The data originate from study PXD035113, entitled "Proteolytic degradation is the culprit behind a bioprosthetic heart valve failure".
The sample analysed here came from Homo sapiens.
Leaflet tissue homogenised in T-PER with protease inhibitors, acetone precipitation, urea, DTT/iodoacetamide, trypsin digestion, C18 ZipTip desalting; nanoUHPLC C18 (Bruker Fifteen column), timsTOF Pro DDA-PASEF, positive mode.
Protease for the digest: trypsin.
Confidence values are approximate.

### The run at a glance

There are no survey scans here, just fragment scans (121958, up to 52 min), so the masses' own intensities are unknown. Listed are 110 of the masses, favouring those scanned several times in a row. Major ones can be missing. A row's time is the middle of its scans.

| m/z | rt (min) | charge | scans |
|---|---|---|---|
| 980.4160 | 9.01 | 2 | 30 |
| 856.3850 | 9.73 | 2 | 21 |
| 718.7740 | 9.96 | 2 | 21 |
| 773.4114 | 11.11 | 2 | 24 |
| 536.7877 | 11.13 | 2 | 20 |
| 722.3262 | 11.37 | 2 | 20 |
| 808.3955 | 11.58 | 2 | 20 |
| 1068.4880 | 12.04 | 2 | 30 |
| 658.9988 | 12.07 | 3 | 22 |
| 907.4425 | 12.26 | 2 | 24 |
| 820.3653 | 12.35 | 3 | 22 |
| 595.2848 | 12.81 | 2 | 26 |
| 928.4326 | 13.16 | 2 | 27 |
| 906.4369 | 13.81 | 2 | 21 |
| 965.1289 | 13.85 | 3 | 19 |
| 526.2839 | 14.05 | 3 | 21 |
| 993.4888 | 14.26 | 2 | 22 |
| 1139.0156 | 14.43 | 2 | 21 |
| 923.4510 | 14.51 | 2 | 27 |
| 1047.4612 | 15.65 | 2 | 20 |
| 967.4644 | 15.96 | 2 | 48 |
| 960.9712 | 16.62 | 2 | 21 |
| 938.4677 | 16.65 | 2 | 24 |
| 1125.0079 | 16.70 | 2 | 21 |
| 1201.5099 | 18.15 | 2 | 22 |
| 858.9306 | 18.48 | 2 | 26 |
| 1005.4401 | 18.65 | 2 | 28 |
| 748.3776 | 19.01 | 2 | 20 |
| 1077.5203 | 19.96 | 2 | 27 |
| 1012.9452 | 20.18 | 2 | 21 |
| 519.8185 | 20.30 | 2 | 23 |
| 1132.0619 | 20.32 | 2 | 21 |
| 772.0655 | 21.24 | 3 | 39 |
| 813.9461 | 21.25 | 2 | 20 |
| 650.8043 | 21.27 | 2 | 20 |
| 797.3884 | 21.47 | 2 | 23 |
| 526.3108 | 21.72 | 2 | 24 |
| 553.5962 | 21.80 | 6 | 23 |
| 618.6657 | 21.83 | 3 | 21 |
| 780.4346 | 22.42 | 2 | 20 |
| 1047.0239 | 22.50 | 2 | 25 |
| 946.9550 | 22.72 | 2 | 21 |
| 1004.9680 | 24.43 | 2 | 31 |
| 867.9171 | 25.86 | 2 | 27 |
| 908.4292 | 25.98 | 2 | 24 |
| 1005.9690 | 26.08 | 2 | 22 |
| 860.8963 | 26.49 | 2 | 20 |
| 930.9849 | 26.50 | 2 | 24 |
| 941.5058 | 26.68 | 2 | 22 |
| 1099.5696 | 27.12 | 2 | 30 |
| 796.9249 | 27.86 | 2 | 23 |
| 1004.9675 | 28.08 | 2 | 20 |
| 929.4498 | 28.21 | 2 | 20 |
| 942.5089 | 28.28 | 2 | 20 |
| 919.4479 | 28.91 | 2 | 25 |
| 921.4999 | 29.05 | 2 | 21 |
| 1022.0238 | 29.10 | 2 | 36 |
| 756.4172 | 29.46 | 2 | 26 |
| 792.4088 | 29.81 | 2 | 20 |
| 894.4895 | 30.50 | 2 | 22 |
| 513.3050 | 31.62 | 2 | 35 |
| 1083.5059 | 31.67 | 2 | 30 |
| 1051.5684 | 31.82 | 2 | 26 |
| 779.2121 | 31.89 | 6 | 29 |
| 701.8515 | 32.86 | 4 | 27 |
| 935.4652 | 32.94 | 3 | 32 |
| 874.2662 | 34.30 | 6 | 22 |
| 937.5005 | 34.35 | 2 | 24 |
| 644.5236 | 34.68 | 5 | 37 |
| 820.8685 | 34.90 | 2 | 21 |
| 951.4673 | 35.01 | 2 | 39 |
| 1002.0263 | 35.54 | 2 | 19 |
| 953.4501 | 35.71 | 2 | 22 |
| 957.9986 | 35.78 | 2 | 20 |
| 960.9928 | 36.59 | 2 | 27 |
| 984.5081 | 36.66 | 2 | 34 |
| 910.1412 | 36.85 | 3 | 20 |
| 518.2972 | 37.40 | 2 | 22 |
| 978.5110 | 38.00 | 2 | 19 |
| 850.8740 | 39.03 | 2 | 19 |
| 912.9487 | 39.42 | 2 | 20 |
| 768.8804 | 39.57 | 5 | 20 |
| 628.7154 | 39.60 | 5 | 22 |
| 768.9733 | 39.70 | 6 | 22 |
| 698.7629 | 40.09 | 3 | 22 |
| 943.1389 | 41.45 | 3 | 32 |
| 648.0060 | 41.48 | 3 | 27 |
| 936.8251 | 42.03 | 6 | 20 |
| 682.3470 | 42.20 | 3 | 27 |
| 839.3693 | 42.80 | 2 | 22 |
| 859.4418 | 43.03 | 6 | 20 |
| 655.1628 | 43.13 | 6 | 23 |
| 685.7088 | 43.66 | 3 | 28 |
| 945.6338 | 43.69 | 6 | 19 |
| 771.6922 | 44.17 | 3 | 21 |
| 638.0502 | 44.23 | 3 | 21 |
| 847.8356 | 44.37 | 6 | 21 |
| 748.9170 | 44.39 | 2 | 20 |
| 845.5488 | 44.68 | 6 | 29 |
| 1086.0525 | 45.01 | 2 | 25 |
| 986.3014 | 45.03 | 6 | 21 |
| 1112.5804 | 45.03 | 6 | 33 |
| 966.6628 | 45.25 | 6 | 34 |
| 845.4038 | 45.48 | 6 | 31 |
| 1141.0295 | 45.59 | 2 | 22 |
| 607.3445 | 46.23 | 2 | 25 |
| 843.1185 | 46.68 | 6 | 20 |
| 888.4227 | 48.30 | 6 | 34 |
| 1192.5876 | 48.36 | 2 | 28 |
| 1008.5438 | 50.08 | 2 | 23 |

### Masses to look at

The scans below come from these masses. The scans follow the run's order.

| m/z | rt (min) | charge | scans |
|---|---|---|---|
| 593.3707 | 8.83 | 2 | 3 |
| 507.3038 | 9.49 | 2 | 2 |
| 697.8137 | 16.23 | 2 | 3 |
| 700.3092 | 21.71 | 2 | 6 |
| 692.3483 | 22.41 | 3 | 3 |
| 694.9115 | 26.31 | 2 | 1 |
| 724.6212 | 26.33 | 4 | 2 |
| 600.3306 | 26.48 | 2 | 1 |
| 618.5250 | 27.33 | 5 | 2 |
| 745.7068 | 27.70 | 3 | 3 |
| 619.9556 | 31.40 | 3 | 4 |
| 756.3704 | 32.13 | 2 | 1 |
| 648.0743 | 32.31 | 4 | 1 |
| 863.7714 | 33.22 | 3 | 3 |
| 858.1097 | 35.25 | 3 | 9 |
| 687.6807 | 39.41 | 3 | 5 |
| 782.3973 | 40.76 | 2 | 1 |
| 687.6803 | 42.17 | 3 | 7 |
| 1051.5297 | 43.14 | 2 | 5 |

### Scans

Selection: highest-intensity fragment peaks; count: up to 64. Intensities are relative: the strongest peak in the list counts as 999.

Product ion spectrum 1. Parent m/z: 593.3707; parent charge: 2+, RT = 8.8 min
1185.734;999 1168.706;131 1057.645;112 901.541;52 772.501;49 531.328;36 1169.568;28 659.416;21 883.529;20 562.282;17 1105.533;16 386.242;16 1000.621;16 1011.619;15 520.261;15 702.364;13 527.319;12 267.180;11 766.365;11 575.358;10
Peaks accounted for: prec 1185.73, y9 1057.65, y7 901.54, y6 772.50, y4 531.33, y5 659.42, b8 883.53, y8 1000.62, b9 1011.62, b5 527.32, b3-H2O 267.18
Suggested sequence: KGVELKDIKR
Confidence in the match: 0.99

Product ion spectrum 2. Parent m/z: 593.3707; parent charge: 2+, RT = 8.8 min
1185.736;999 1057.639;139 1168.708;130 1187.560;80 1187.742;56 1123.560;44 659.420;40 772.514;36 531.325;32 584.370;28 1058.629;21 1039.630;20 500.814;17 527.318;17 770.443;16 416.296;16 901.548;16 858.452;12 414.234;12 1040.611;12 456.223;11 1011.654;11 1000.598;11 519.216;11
Same precursor as scan 1 and at about the same time. The peaks in common include scan 1's b5, y4, y5, y6, y7 and y9.
Peaks accounted for: prec 1185.74, y9 1057.64, y5 659.42, y6 772.51, y4 531.33, prec-H2O++ 584.37, y9-H2O 1039.63, y8++ 500.81, b5 527.32, b7 770.44, y3 416.30, y7 901.55, b4 414.23, y9-NH3 1040.61
Suggested sequence: KGVELKDIKR
Confidence in the match: 0.99

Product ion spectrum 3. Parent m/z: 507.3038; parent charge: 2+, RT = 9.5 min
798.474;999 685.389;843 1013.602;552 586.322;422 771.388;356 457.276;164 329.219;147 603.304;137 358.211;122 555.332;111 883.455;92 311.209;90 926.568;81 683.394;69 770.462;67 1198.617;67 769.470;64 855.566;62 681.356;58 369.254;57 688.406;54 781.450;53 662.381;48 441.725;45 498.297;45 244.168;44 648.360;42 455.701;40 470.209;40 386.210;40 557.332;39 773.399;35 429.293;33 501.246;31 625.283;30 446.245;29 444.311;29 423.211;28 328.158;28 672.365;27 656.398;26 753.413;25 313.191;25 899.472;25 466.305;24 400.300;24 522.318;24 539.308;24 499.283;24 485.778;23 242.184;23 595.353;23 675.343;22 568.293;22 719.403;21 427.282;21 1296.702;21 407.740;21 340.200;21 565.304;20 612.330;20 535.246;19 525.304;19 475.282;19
Peaks accounted for: y7 798.47, y6 685.39, prec 1013.60, y5 586.32, y4 457.28, b3 329.22, y3 358.21, b3-H2O 311.21, y8 926.57, y7-NH3 781.45, prec-H2O++ 498.30, y2 244.17, b5 557.33, b6 656.40, b7-NH3 753.41, y3-H2O 340.20
Suggested sequence: SKLVEVNPK
Confidence in the match: 0.99

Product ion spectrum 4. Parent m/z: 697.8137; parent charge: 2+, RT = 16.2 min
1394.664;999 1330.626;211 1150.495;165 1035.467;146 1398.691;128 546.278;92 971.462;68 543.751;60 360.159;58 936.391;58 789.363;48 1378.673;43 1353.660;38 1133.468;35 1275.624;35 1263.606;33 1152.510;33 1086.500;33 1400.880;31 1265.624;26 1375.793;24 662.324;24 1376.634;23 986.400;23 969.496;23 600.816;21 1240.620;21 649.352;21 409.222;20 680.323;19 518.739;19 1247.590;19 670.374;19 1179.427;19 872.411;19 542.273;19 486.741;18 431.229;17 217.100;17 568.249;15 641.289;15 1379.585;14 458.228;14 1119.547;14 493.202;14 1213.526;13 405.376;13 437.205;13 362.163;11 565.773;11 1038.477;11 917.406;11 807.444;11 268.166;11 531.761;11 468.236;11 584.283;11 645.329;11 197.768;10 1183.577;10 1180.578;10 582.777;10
Peaks accounted for: y9 1150.50, y8 1035.47, y4 546.28, y8-CH4SO 971.46, b3 360.16, y7 936.39, y6 789.36, b9 1133.47, y9-CH4SO 1086.50, b8 986.40, y3 409.22
Suggested sequence: MLDVM[Oxidation]QDHFSR
Confidence in the match: 0.99

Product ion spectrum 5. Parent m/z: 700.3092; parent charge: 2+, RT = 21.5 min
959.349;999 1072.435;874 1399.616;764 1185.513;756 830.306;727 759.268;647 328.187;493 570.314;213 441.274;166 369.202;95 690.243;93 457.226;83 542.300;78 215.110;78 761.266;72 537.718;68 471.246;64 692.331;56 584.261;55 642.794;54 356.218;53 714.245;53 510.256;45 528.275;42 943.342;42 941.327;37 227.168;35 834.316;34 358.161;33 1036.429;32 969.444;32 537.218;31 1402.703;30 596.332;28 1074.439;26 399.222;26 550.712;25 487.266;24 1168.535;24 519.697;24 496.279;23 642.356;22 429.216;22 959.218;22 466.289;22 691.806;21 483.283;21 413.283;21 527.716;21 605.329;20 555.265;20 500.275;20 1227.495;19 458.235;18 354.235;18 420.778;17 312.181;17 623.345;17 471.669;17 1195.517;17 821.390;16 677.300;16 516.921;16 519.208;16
Peaks accounted for: no assignments
Suggested sequence: no reliable match

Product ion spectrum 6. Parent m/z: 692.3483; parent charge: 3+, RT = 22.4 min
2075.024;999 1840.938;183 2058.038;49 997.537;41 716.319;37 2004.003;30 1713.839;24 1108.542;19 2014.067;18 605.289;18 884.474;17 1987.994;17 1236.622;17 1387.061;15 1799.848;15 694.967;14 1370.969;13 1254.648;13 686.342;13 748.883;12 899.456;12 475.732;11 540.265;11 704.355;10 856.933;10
Peaks accounted for: y16 1840.94, y9 997.54, y17 2004.00, y10-NH3 1108.54, y5 605.29, y11-H2O 1236.62, b16 1799.85, y11 1254.65, b12++ 686.34, y13++ 748.88, b8++ 475.73, y6 704.36, y15++ 856.93
Suggested sequence: AYKSELEEQLT[Dehydrated]PVAEETR
Confidence in the match: 0.80

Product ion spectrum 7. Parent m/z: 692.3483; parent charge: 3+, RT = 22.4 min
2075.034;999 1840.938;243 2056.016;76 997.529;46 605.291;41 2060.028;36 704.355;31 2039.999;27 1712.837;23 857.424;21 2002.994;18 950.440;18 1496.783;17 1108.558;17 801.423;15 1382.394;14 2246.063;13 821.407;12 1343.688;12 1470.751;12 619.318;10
Peaks accounted for: prec 2075.03, y16 1840.94, y9 997.53, y5 605.29, y6 704.36, y15 1712.84, b8 950.44, y13 1496.78, y10-NH3 1108.56, y7 801.42, b7 821.41, b13 1470.75, y11-NH3++ 619.32
Suggested sequence: AYKSELEEQLT[Dehydrated]PVAEETR
Confidence in the match: 0.85

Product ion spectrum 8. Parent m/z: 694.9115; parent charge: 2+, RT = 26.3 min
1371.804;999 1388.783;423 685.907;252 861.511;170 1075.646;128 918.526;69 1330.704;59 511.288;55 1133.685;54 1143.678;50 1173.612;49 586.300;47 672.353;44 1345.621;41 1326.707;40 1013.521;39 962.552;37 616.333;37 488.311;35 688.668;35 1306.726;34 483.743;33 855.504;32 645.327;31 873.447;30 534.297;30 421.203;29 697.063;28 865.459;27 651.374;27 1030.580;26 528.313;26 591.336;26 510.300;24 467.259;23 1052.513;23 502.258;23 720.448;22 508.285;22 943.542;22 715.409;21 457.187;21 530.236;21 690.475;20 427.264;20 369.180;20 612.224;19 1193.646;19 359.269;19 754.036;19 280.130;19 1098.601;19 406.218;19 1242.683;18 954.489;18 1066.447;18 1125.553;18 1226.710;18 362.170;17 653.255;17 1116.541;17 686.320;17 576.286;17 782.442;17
Peaks accounted for: prec-H2O++ 685.91, y7 861.51, y9 1075.65, b4-NH3 511.29, b8-NH3 1013.52, y8 962.55, internal PLYEL 616.33, y4 488.31, y5 651.37, b4 528.31, b4-H2O 510.30, b6-H2O 720.45, internal PLYELV 715.41, b3 427.26, y3 359.27
Suggested sequence: [Carbamidomethyl]-QKLTPLYELVK
Confidence in the match: 0.55
Not ruled out: QK[Carbamidomethyl]LTPLYELVK - 0.15
Too few site-determining ions to place the modification firmly.

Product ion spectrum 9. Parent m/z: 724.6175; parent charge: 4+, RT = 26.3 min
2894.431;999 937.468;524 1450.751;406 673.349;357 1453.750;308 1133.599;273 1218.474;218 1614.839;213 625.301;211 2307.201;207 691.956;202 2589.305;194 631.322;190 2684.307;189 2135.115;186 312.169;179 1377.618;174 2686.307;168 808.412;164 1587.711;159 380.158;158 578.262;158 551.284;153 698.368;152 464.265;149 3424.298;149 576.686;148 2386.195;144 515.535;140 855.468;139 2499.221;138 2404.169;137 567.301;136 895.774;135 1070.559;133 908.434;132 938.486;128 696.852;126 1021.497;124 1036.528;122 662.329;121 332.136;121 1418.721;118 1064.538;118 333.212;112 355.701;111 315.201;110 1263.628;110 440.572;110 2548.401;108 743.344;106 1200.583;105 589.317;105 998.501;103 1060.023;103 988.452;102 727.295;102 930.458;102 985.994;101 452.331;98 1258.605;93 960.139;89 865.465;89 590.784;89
Peaks accounted for: y8 937.47, y6 673.35, y10 1133.60, y14 1614.84, y18 2135.12, y21-NH3 2404.17, y10++ 567.30, y23+++ 895.77, b9 1021.50, y9 1036.53, b12 1418.72, y3 333.21, y3-H2O 315.20, b11-H2O 1263.63, b7-H2O 743.34, b16++ 930.46
Suggested sequence: PITYDNGFLFIHTDKPVYTPDQSVK
Confidence in the match: 0.90

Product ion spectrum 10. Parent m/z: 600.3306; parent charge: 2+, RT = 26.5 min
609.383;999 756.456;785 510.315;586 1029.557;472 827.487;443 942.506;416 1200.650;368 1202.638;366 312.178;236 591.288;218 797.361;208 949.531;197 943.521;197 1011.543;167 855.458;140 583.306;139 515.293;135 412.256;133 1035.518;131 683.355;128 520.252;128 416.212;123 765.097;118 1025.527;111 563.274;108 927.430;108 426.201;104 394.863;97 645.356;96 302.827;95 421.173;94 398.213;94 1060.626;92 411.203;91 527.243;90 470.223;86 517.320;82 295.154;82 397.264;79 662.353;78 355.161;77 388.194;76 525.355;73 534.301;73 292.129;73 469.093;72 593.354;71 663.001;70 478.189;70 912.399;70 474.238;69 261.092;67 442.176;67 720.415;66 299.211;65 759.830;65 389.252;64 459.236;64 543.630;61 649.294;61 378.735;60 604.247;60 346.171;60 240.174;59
Peaks accounted for: y5 609.38, y6 756.46, y4 510.32, y9 1029.56, y7 827.49, y8 942.51, y2 312.18, b6 591.29, y9-H2O 1011.54, b10 1025.53, b5-H2O 426.20, internal SDAF 421.17, y2-NH3 295.15, b4-H2O 355.16, y6++ 378.74
Suggested sequence: GLSDAFVVVHR
Confidence in the match: 0.99

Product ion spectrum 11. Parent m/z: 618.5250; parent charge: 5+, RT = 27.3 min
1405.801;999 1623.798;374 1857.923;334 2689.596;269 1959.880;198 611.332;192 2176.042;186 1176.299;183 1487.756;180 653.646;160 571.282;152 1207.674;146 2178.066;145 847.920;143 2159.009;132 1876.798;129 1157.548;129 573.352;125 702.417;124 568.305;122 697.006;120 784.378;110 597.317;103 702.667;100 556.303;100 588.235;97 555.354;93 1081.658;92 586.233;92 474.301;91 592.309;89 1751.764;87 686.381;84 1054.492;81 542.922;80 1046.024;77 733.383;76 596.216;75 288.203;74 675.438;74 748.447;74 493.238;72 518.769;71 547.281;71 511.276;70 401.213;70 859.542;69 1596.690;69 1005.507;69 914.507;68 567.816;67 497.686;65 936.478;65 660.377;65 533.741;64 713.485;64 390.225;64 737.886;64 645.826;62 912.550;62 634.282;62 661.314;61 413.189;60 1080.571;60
Peaks accounted for: y14 1623.80, y16 1857.92, y17+++ 653.65, y19-H2O 2159.01, b6 702.42, y18+++ 702.67, y4 474.30, y9-H2O 1005.51, b8 912.55, y10 1080.57
Suggested sequence: FLLKAEPLAFTFSHDYKGSTSHHLVSR
Confidence in the match: 0.90

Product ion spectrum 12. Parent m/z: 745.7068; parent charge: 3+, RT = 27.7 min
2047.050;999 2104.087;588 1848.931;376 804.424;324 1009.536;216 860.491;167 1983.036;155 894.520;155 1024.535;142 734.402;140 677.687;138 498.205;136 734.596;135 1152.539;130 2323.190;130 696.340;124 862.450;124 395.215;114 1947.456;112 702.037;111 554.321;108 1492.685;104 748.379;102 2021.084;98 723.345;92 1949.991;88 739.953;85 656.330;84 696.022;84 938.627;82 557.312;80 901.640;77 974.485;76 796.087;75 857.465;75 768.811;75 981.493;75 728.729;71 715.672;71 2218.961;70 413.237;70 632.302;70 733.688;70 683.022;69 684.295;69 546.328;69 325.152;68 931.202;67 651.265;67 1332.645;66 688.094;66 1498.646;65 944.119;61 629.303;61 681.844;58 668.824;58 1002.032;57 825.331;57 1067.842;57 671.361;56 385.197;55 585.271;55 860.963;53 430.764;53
Peaks accounted for: y17 2047.05, y18 2104.09, y15 1848.93, y7 860.49, b5-H2O 498.21, internal PTELL 554.32, y16 1949.99, y17+++ 683.02, y5 546.33, b6 629.30
Suggested sequence: MGPTELLIEM[Oxidation]EDWKGDKVK
Confidence in the match: 0.40

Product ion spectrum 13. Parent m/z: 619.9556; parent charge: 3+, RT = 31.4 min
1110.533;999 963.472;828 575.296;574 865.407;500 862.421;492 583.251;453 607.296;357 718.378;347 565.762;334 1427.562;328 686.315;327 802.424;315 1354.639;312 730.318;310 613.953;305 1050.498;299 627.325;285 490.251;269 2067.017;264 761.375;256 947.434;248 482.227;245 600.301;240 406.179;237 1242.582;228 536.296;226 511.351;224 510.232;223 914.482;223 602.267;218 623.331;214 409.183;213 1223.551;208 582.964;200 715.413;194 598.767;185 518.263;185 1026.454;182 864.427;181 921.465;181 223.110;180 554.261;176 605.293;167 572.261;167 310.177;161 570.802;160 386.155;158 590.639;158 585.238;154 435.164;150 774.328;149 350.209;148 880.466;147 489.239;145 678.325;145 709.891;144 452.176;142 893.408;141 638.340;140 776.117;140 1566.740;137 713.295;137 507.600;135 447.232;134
Peaks accounted for: y8 1110.53, y7 963.47, y4 575.30, y14++ 865.41, y6 862.42, b6-H2O 583.25, y10-NH3 1354.64, b7-H2O 730.32, prec-H2O+++ 613.95, y5 761.38, y2 310.18, y3 447.23
Suggested sequence: QDGSVNFFTTWQHYK
Confidence in the match: 0.99

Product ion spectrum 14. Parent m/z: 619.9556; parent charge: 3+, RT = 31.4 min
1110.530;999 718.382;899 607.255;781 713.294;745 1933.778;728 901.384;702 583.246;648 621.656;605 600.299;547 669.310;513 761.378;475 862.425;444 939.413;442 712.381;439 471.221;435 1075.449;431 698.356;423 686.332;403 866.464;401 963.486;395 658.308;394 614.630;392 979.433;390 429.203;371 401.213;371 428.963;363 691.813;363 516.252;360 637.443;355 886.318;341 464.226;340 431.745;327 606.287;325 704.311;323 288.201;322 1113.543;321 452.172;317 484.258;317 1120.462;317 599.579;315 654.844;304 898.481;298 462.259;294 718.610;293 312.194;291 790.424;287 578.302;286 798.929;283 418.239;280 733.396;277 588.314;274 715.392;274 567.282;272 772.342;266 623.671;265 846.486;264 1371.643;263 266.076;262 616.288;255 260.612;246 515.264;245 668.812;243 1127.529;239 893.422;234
Same precursor as scan 13 and at about the same time. Shared peaks include scan 13's y5, y6, y7 and y8.
Peaks accounted for: y8 1110.53, b6-H2O 583.25, y5 761.38, y6 862.43, y10++ 686.33, y7 963.49, b9-NH3 979.43, y10 1371.64
Suggested sequence: QDGSVNFFTTWQHYK
Confidence in the match: 0.90

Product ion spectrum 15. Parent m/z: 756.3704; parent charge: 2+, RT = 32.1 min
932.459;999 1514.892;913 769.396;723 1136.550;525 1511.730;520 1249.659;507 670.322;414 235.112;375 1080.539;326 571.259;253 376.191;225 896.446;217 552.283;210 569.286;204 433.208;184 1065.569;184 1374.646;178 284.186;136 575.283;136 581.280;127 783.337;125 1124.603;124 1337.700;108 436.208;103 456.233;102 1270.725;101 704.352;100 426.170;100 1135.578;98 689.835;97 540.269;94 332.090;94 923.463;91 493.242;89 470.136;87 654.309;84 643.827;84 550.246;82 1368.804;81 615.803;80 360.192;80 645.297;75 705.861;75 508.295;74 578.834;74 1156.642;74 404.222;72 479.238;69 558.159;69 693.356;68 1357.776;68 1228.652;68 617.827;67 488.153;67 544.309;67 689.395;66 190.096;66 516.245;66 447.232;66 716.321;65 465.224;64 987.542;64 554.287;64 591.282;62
Peaks accounted for: y7 932.46, y6 769.40, y9 1136.55, prec 1511.73, y5 670.32, y4 571.26, b3 376.19, b4 433.21, y3 456.23, y8++ 540.27, b8-H2O 923.46
Suggested sequence: DFLGFYVVDSH[Carbamidomethyl]R
Confidence in the match: 0.70

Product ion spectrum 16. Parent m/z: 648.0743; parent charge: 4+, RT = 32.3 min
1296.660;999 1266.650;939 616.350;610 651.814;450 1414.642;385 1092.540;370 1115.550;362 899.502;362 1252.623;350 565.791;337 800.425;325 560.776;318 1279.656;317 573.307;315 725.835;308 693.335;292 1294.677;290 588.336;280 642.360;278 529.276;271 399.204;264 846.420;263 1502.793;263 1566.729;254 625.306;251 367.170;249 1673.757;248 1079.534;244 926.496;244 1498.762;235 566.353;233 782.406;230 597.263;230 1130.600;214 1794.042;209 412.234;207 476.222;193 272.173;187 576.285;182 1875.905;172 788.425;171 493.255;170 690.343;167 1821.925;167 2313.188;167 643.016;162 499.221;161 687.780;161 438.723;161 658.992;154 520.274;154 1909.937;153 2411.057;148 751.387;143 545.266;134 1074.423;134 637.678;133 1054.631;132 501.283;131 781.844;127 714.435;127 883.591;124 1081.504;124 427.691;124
Peaks accounted for: b5 616.35, y12++ 651.81, y20++ 1092.54, b8 899.50, y10++ 565.79, b7 800.43, y6 642.36, y5 529.28, y15-NH3 1673.76, y8 926.50, b14-H2O 1498.76, b7-H2O 782.41, y2 272.17
Suggested sequence: KYNPIPSVQLM[Oxidation]GN[Deamidated]GFHFLAGEPR
Confidence in the match: 0.85

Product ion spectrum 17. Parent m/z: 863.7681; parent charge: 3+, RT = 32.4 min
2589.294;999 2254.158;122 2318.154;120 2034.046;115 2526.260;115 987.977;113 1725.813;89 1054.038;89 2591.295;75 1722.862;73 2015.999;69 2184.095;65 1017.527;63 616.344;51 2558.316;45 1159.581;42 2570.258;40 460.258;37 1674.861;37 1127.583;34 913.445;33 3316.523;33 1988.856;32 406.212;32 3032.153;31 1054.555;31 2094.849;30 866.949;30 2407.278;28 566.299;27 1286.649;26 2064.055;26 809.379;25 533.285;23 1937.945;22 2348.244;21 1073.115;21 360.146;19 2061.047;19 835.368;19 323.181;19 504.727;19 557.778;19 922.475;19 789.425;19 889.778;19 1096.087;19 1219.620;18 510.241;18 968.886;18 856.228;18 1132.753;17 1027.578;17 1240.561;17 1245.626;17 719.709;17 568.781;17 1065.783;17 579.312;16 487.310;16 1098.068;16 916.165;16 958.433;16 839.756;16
Peaks accounted for: no assignments
Suggested sequence: unassigned

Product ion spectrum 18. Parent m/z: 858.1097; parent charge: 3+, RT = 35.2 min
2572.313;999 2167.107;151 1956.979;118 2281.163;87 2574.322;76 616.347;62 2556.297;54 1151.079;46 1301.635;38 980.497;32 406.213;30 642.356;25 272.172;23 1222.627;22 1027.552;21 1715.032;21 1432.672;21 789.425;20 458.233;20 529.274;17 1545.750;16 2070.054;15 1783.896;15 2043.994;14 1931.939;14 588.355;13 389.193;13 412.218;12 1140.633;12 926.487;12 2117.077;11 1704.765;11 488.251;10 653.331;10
Against scan 16, the neutral mass is about 16.96 Da lighter. Recurring here: scan 16's b5, y2, y5, y6 and y8.
Peaks accounted for: prec 2572.31, y20 2167.11, y18 1956.98, y21 2281.16, b5 616.35, b21++ 1151.08, y12 1301.64, b3 406.21, y6 642.36, y2 272.17, y22++ 1222.63, b9 1027.55, y13 1432.67, y7 789.43, y4 458.23, y5 529.27, y14 1545.75, y19 2070.05, b16 1783.90, a5 588.36, internal PSVQ 412.22, b10 1140.63, y8 926.49, internal YNPI 488.25
Suggested sequence: KYNPIPSVQLMGNGFHFLAGEPR
Confidence in the match: 0.99

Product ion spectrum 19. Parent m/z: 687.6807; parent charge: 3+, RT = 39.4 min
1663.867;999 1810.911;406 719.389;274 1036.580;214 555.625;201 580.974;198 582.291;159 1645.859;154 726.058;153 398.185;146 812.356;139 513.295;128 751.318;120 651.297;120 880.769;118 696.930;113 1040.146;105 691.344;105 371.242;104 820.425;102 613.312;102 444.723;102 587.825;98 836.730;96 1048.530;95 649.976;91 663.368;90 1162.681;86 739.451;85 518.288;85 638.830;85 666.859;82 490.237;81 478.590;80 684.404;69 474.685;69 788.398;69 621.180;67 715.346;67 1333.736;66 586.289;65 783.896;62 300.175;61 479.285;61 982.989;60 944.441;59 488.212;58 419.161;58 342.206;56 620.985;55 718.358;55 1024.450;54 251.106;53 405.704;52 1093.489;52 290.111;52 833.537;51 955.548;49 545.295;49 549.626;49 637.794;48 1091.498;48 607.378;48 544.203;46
Peaks accounted for: no assignments
Suggested sequence: not identified

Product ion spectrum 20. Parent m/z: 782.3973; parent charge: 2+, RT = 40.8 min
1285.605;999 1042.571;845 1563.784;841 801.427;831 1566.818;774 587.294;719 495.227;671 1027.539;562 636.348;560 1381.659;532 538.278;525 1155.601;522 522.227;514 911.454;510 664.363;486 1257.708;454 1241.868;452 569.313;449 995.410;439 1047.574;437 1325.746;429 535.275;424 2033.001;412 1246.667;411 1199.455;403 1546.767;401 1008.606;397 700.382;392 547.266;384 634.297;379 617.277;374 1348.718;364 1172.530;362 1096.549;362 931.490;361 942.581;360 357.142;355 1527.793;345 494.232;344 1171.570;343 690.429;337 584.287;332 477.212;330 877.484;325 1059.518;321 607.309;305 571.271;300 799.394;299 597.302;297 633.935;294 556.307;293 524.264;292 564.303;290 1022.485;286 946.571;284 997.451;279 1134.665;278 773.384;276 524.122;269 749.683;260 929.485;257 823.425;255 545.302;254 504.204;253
Peaks accounted for: b12 1285.61, y9 1042.57, prec 1563.78, y7 801.43, y5 587.29, b13-NH3 1381.66, b5 522.23, y11 1246.67, y6 700.38, b12-H2O++ 634.30, b4-H2O 357.14, b11 1171.57, prec-H2O++ 773.38, y8 929.49, b5-H2O 504.20
Suggested sequence: TDTGFLQTLGHNLF
Confidence in the match: 0.99

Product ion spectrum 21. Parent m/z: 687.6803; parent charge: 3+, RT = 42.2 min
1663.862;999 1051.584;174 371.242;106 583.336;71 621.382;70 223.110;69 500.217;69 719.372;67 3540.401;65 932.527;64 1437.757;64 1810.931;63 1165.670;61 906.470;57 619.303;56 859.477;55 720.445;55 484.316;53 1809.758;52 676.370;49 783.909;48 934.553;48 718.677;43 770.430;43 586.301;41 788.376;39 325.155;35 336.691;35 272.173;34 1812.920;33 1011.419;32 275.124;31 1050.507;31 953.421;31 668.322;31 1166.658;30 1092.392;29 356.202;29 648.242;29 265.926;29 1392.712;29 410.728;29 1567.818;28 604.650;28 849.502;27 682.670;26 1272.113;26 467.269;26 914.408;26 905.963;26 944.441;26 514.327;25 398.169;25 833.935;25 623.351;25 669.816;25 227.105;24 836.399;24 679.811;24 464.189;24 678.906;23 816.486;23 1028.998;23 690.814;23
Peaks accounted for: y13 1663.86, y8 1051.58, y3 371.24, y5 621.38, a2 223.11, internal PESW 500.22, y11++ 719.37, y11 1437.76, y14 1810.93, y6 720.45, y4 484.32, y12++ 783.91, y2 272.17, y7 849.50, y14++ 905.96, b3 398.17, internal PE 227.11
Suggested sequence: SYFPESWLW[Oxidation]EVHLVPR
Confidence in the match: 0.90

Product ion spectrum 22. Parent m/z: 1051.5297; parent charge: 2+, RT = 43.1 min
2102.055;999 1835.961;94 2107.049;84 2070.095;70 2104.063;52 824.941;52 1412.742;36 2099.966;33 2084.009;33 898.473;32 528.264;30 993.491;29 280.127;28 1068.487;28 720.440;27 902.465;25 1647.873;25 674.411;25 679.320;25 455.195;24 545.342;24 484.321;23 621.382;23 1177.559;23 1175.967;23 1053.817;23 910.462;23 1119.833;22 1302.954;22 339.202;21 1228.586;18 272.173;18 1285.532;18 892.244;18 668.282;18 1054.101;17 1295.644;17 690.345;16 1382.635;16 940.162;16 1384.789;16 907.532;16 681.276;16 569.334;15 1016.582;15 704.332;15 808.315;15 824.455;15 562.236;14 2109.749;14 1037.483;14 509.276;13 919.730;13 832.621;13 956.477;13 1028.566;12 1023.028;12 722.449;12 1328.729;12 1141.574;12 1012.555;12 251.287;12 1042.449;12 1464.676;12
Peaks accounted for: prec 2102.06, a2 280.13, y6 720.44, y13 1647.87, b3 455.20, y4 484.32, y5 621.38, y2 272.17, b5 681.28, y8-H2O++ 509.28
Suggested sequence: [Carbamidomethyl]-SYFPESWLWEVHLVPR
Confidence in the match: 0.35

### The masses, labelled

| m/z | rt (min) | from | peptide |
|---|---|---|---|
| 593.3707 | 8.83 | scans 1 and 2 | KGVELKDIKR |
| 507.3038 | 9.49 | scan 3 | SKLVEVNPK |
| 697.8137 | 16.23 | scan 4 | MLDVM[Oxidation]QDHFSR |
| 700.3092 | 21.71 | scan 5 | unknown |
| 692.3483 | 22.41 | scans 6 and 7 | AYKSELEEQLT[Dehydrated]PVAEETR |
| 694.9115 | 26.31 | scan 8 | [Carbamidomethyl]-QKLTPLYELVK (uncertain) |
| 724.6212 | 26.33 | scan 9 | PITYDNGFLFIHTDKPVYTPDQSVK |
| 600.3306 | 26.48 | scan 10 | GLSDAFVVVHR |
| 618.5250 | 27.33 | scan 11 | FLLKAEPLAFTFSHDYKGSTSHHLVSR |
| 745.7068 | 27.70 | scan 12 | MGPTELLIEM[Oxidation]EDWKGDKVK (only a guess) |
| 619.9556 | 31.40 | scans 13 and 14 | QDGSVNFFTTWQHYK |
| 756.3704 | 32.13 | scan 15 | DFLGFYVVDSH[Carbamidomethyl]R (uncertain) |
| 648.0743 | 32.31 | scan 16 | KYNPIPSVQLM[Oxidation]GN[Deamidated]GFHFLAGEPR |
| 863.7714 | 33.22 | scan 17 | unknown |
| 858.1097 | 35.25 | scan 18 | KYNPIPSVQLMGNGFHFLAGEPR |
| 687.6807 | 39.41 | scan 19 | unknown |
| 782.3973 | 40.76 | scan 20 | TDTGFLQTLGHNLF |
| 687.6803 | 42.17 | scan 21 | SYFPESWLW[Oxidation]EVHLVPR |
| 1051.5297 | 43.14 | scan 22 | [Carbamidomethyl]-SYFPESWLWEVHLVPR (only a guess) |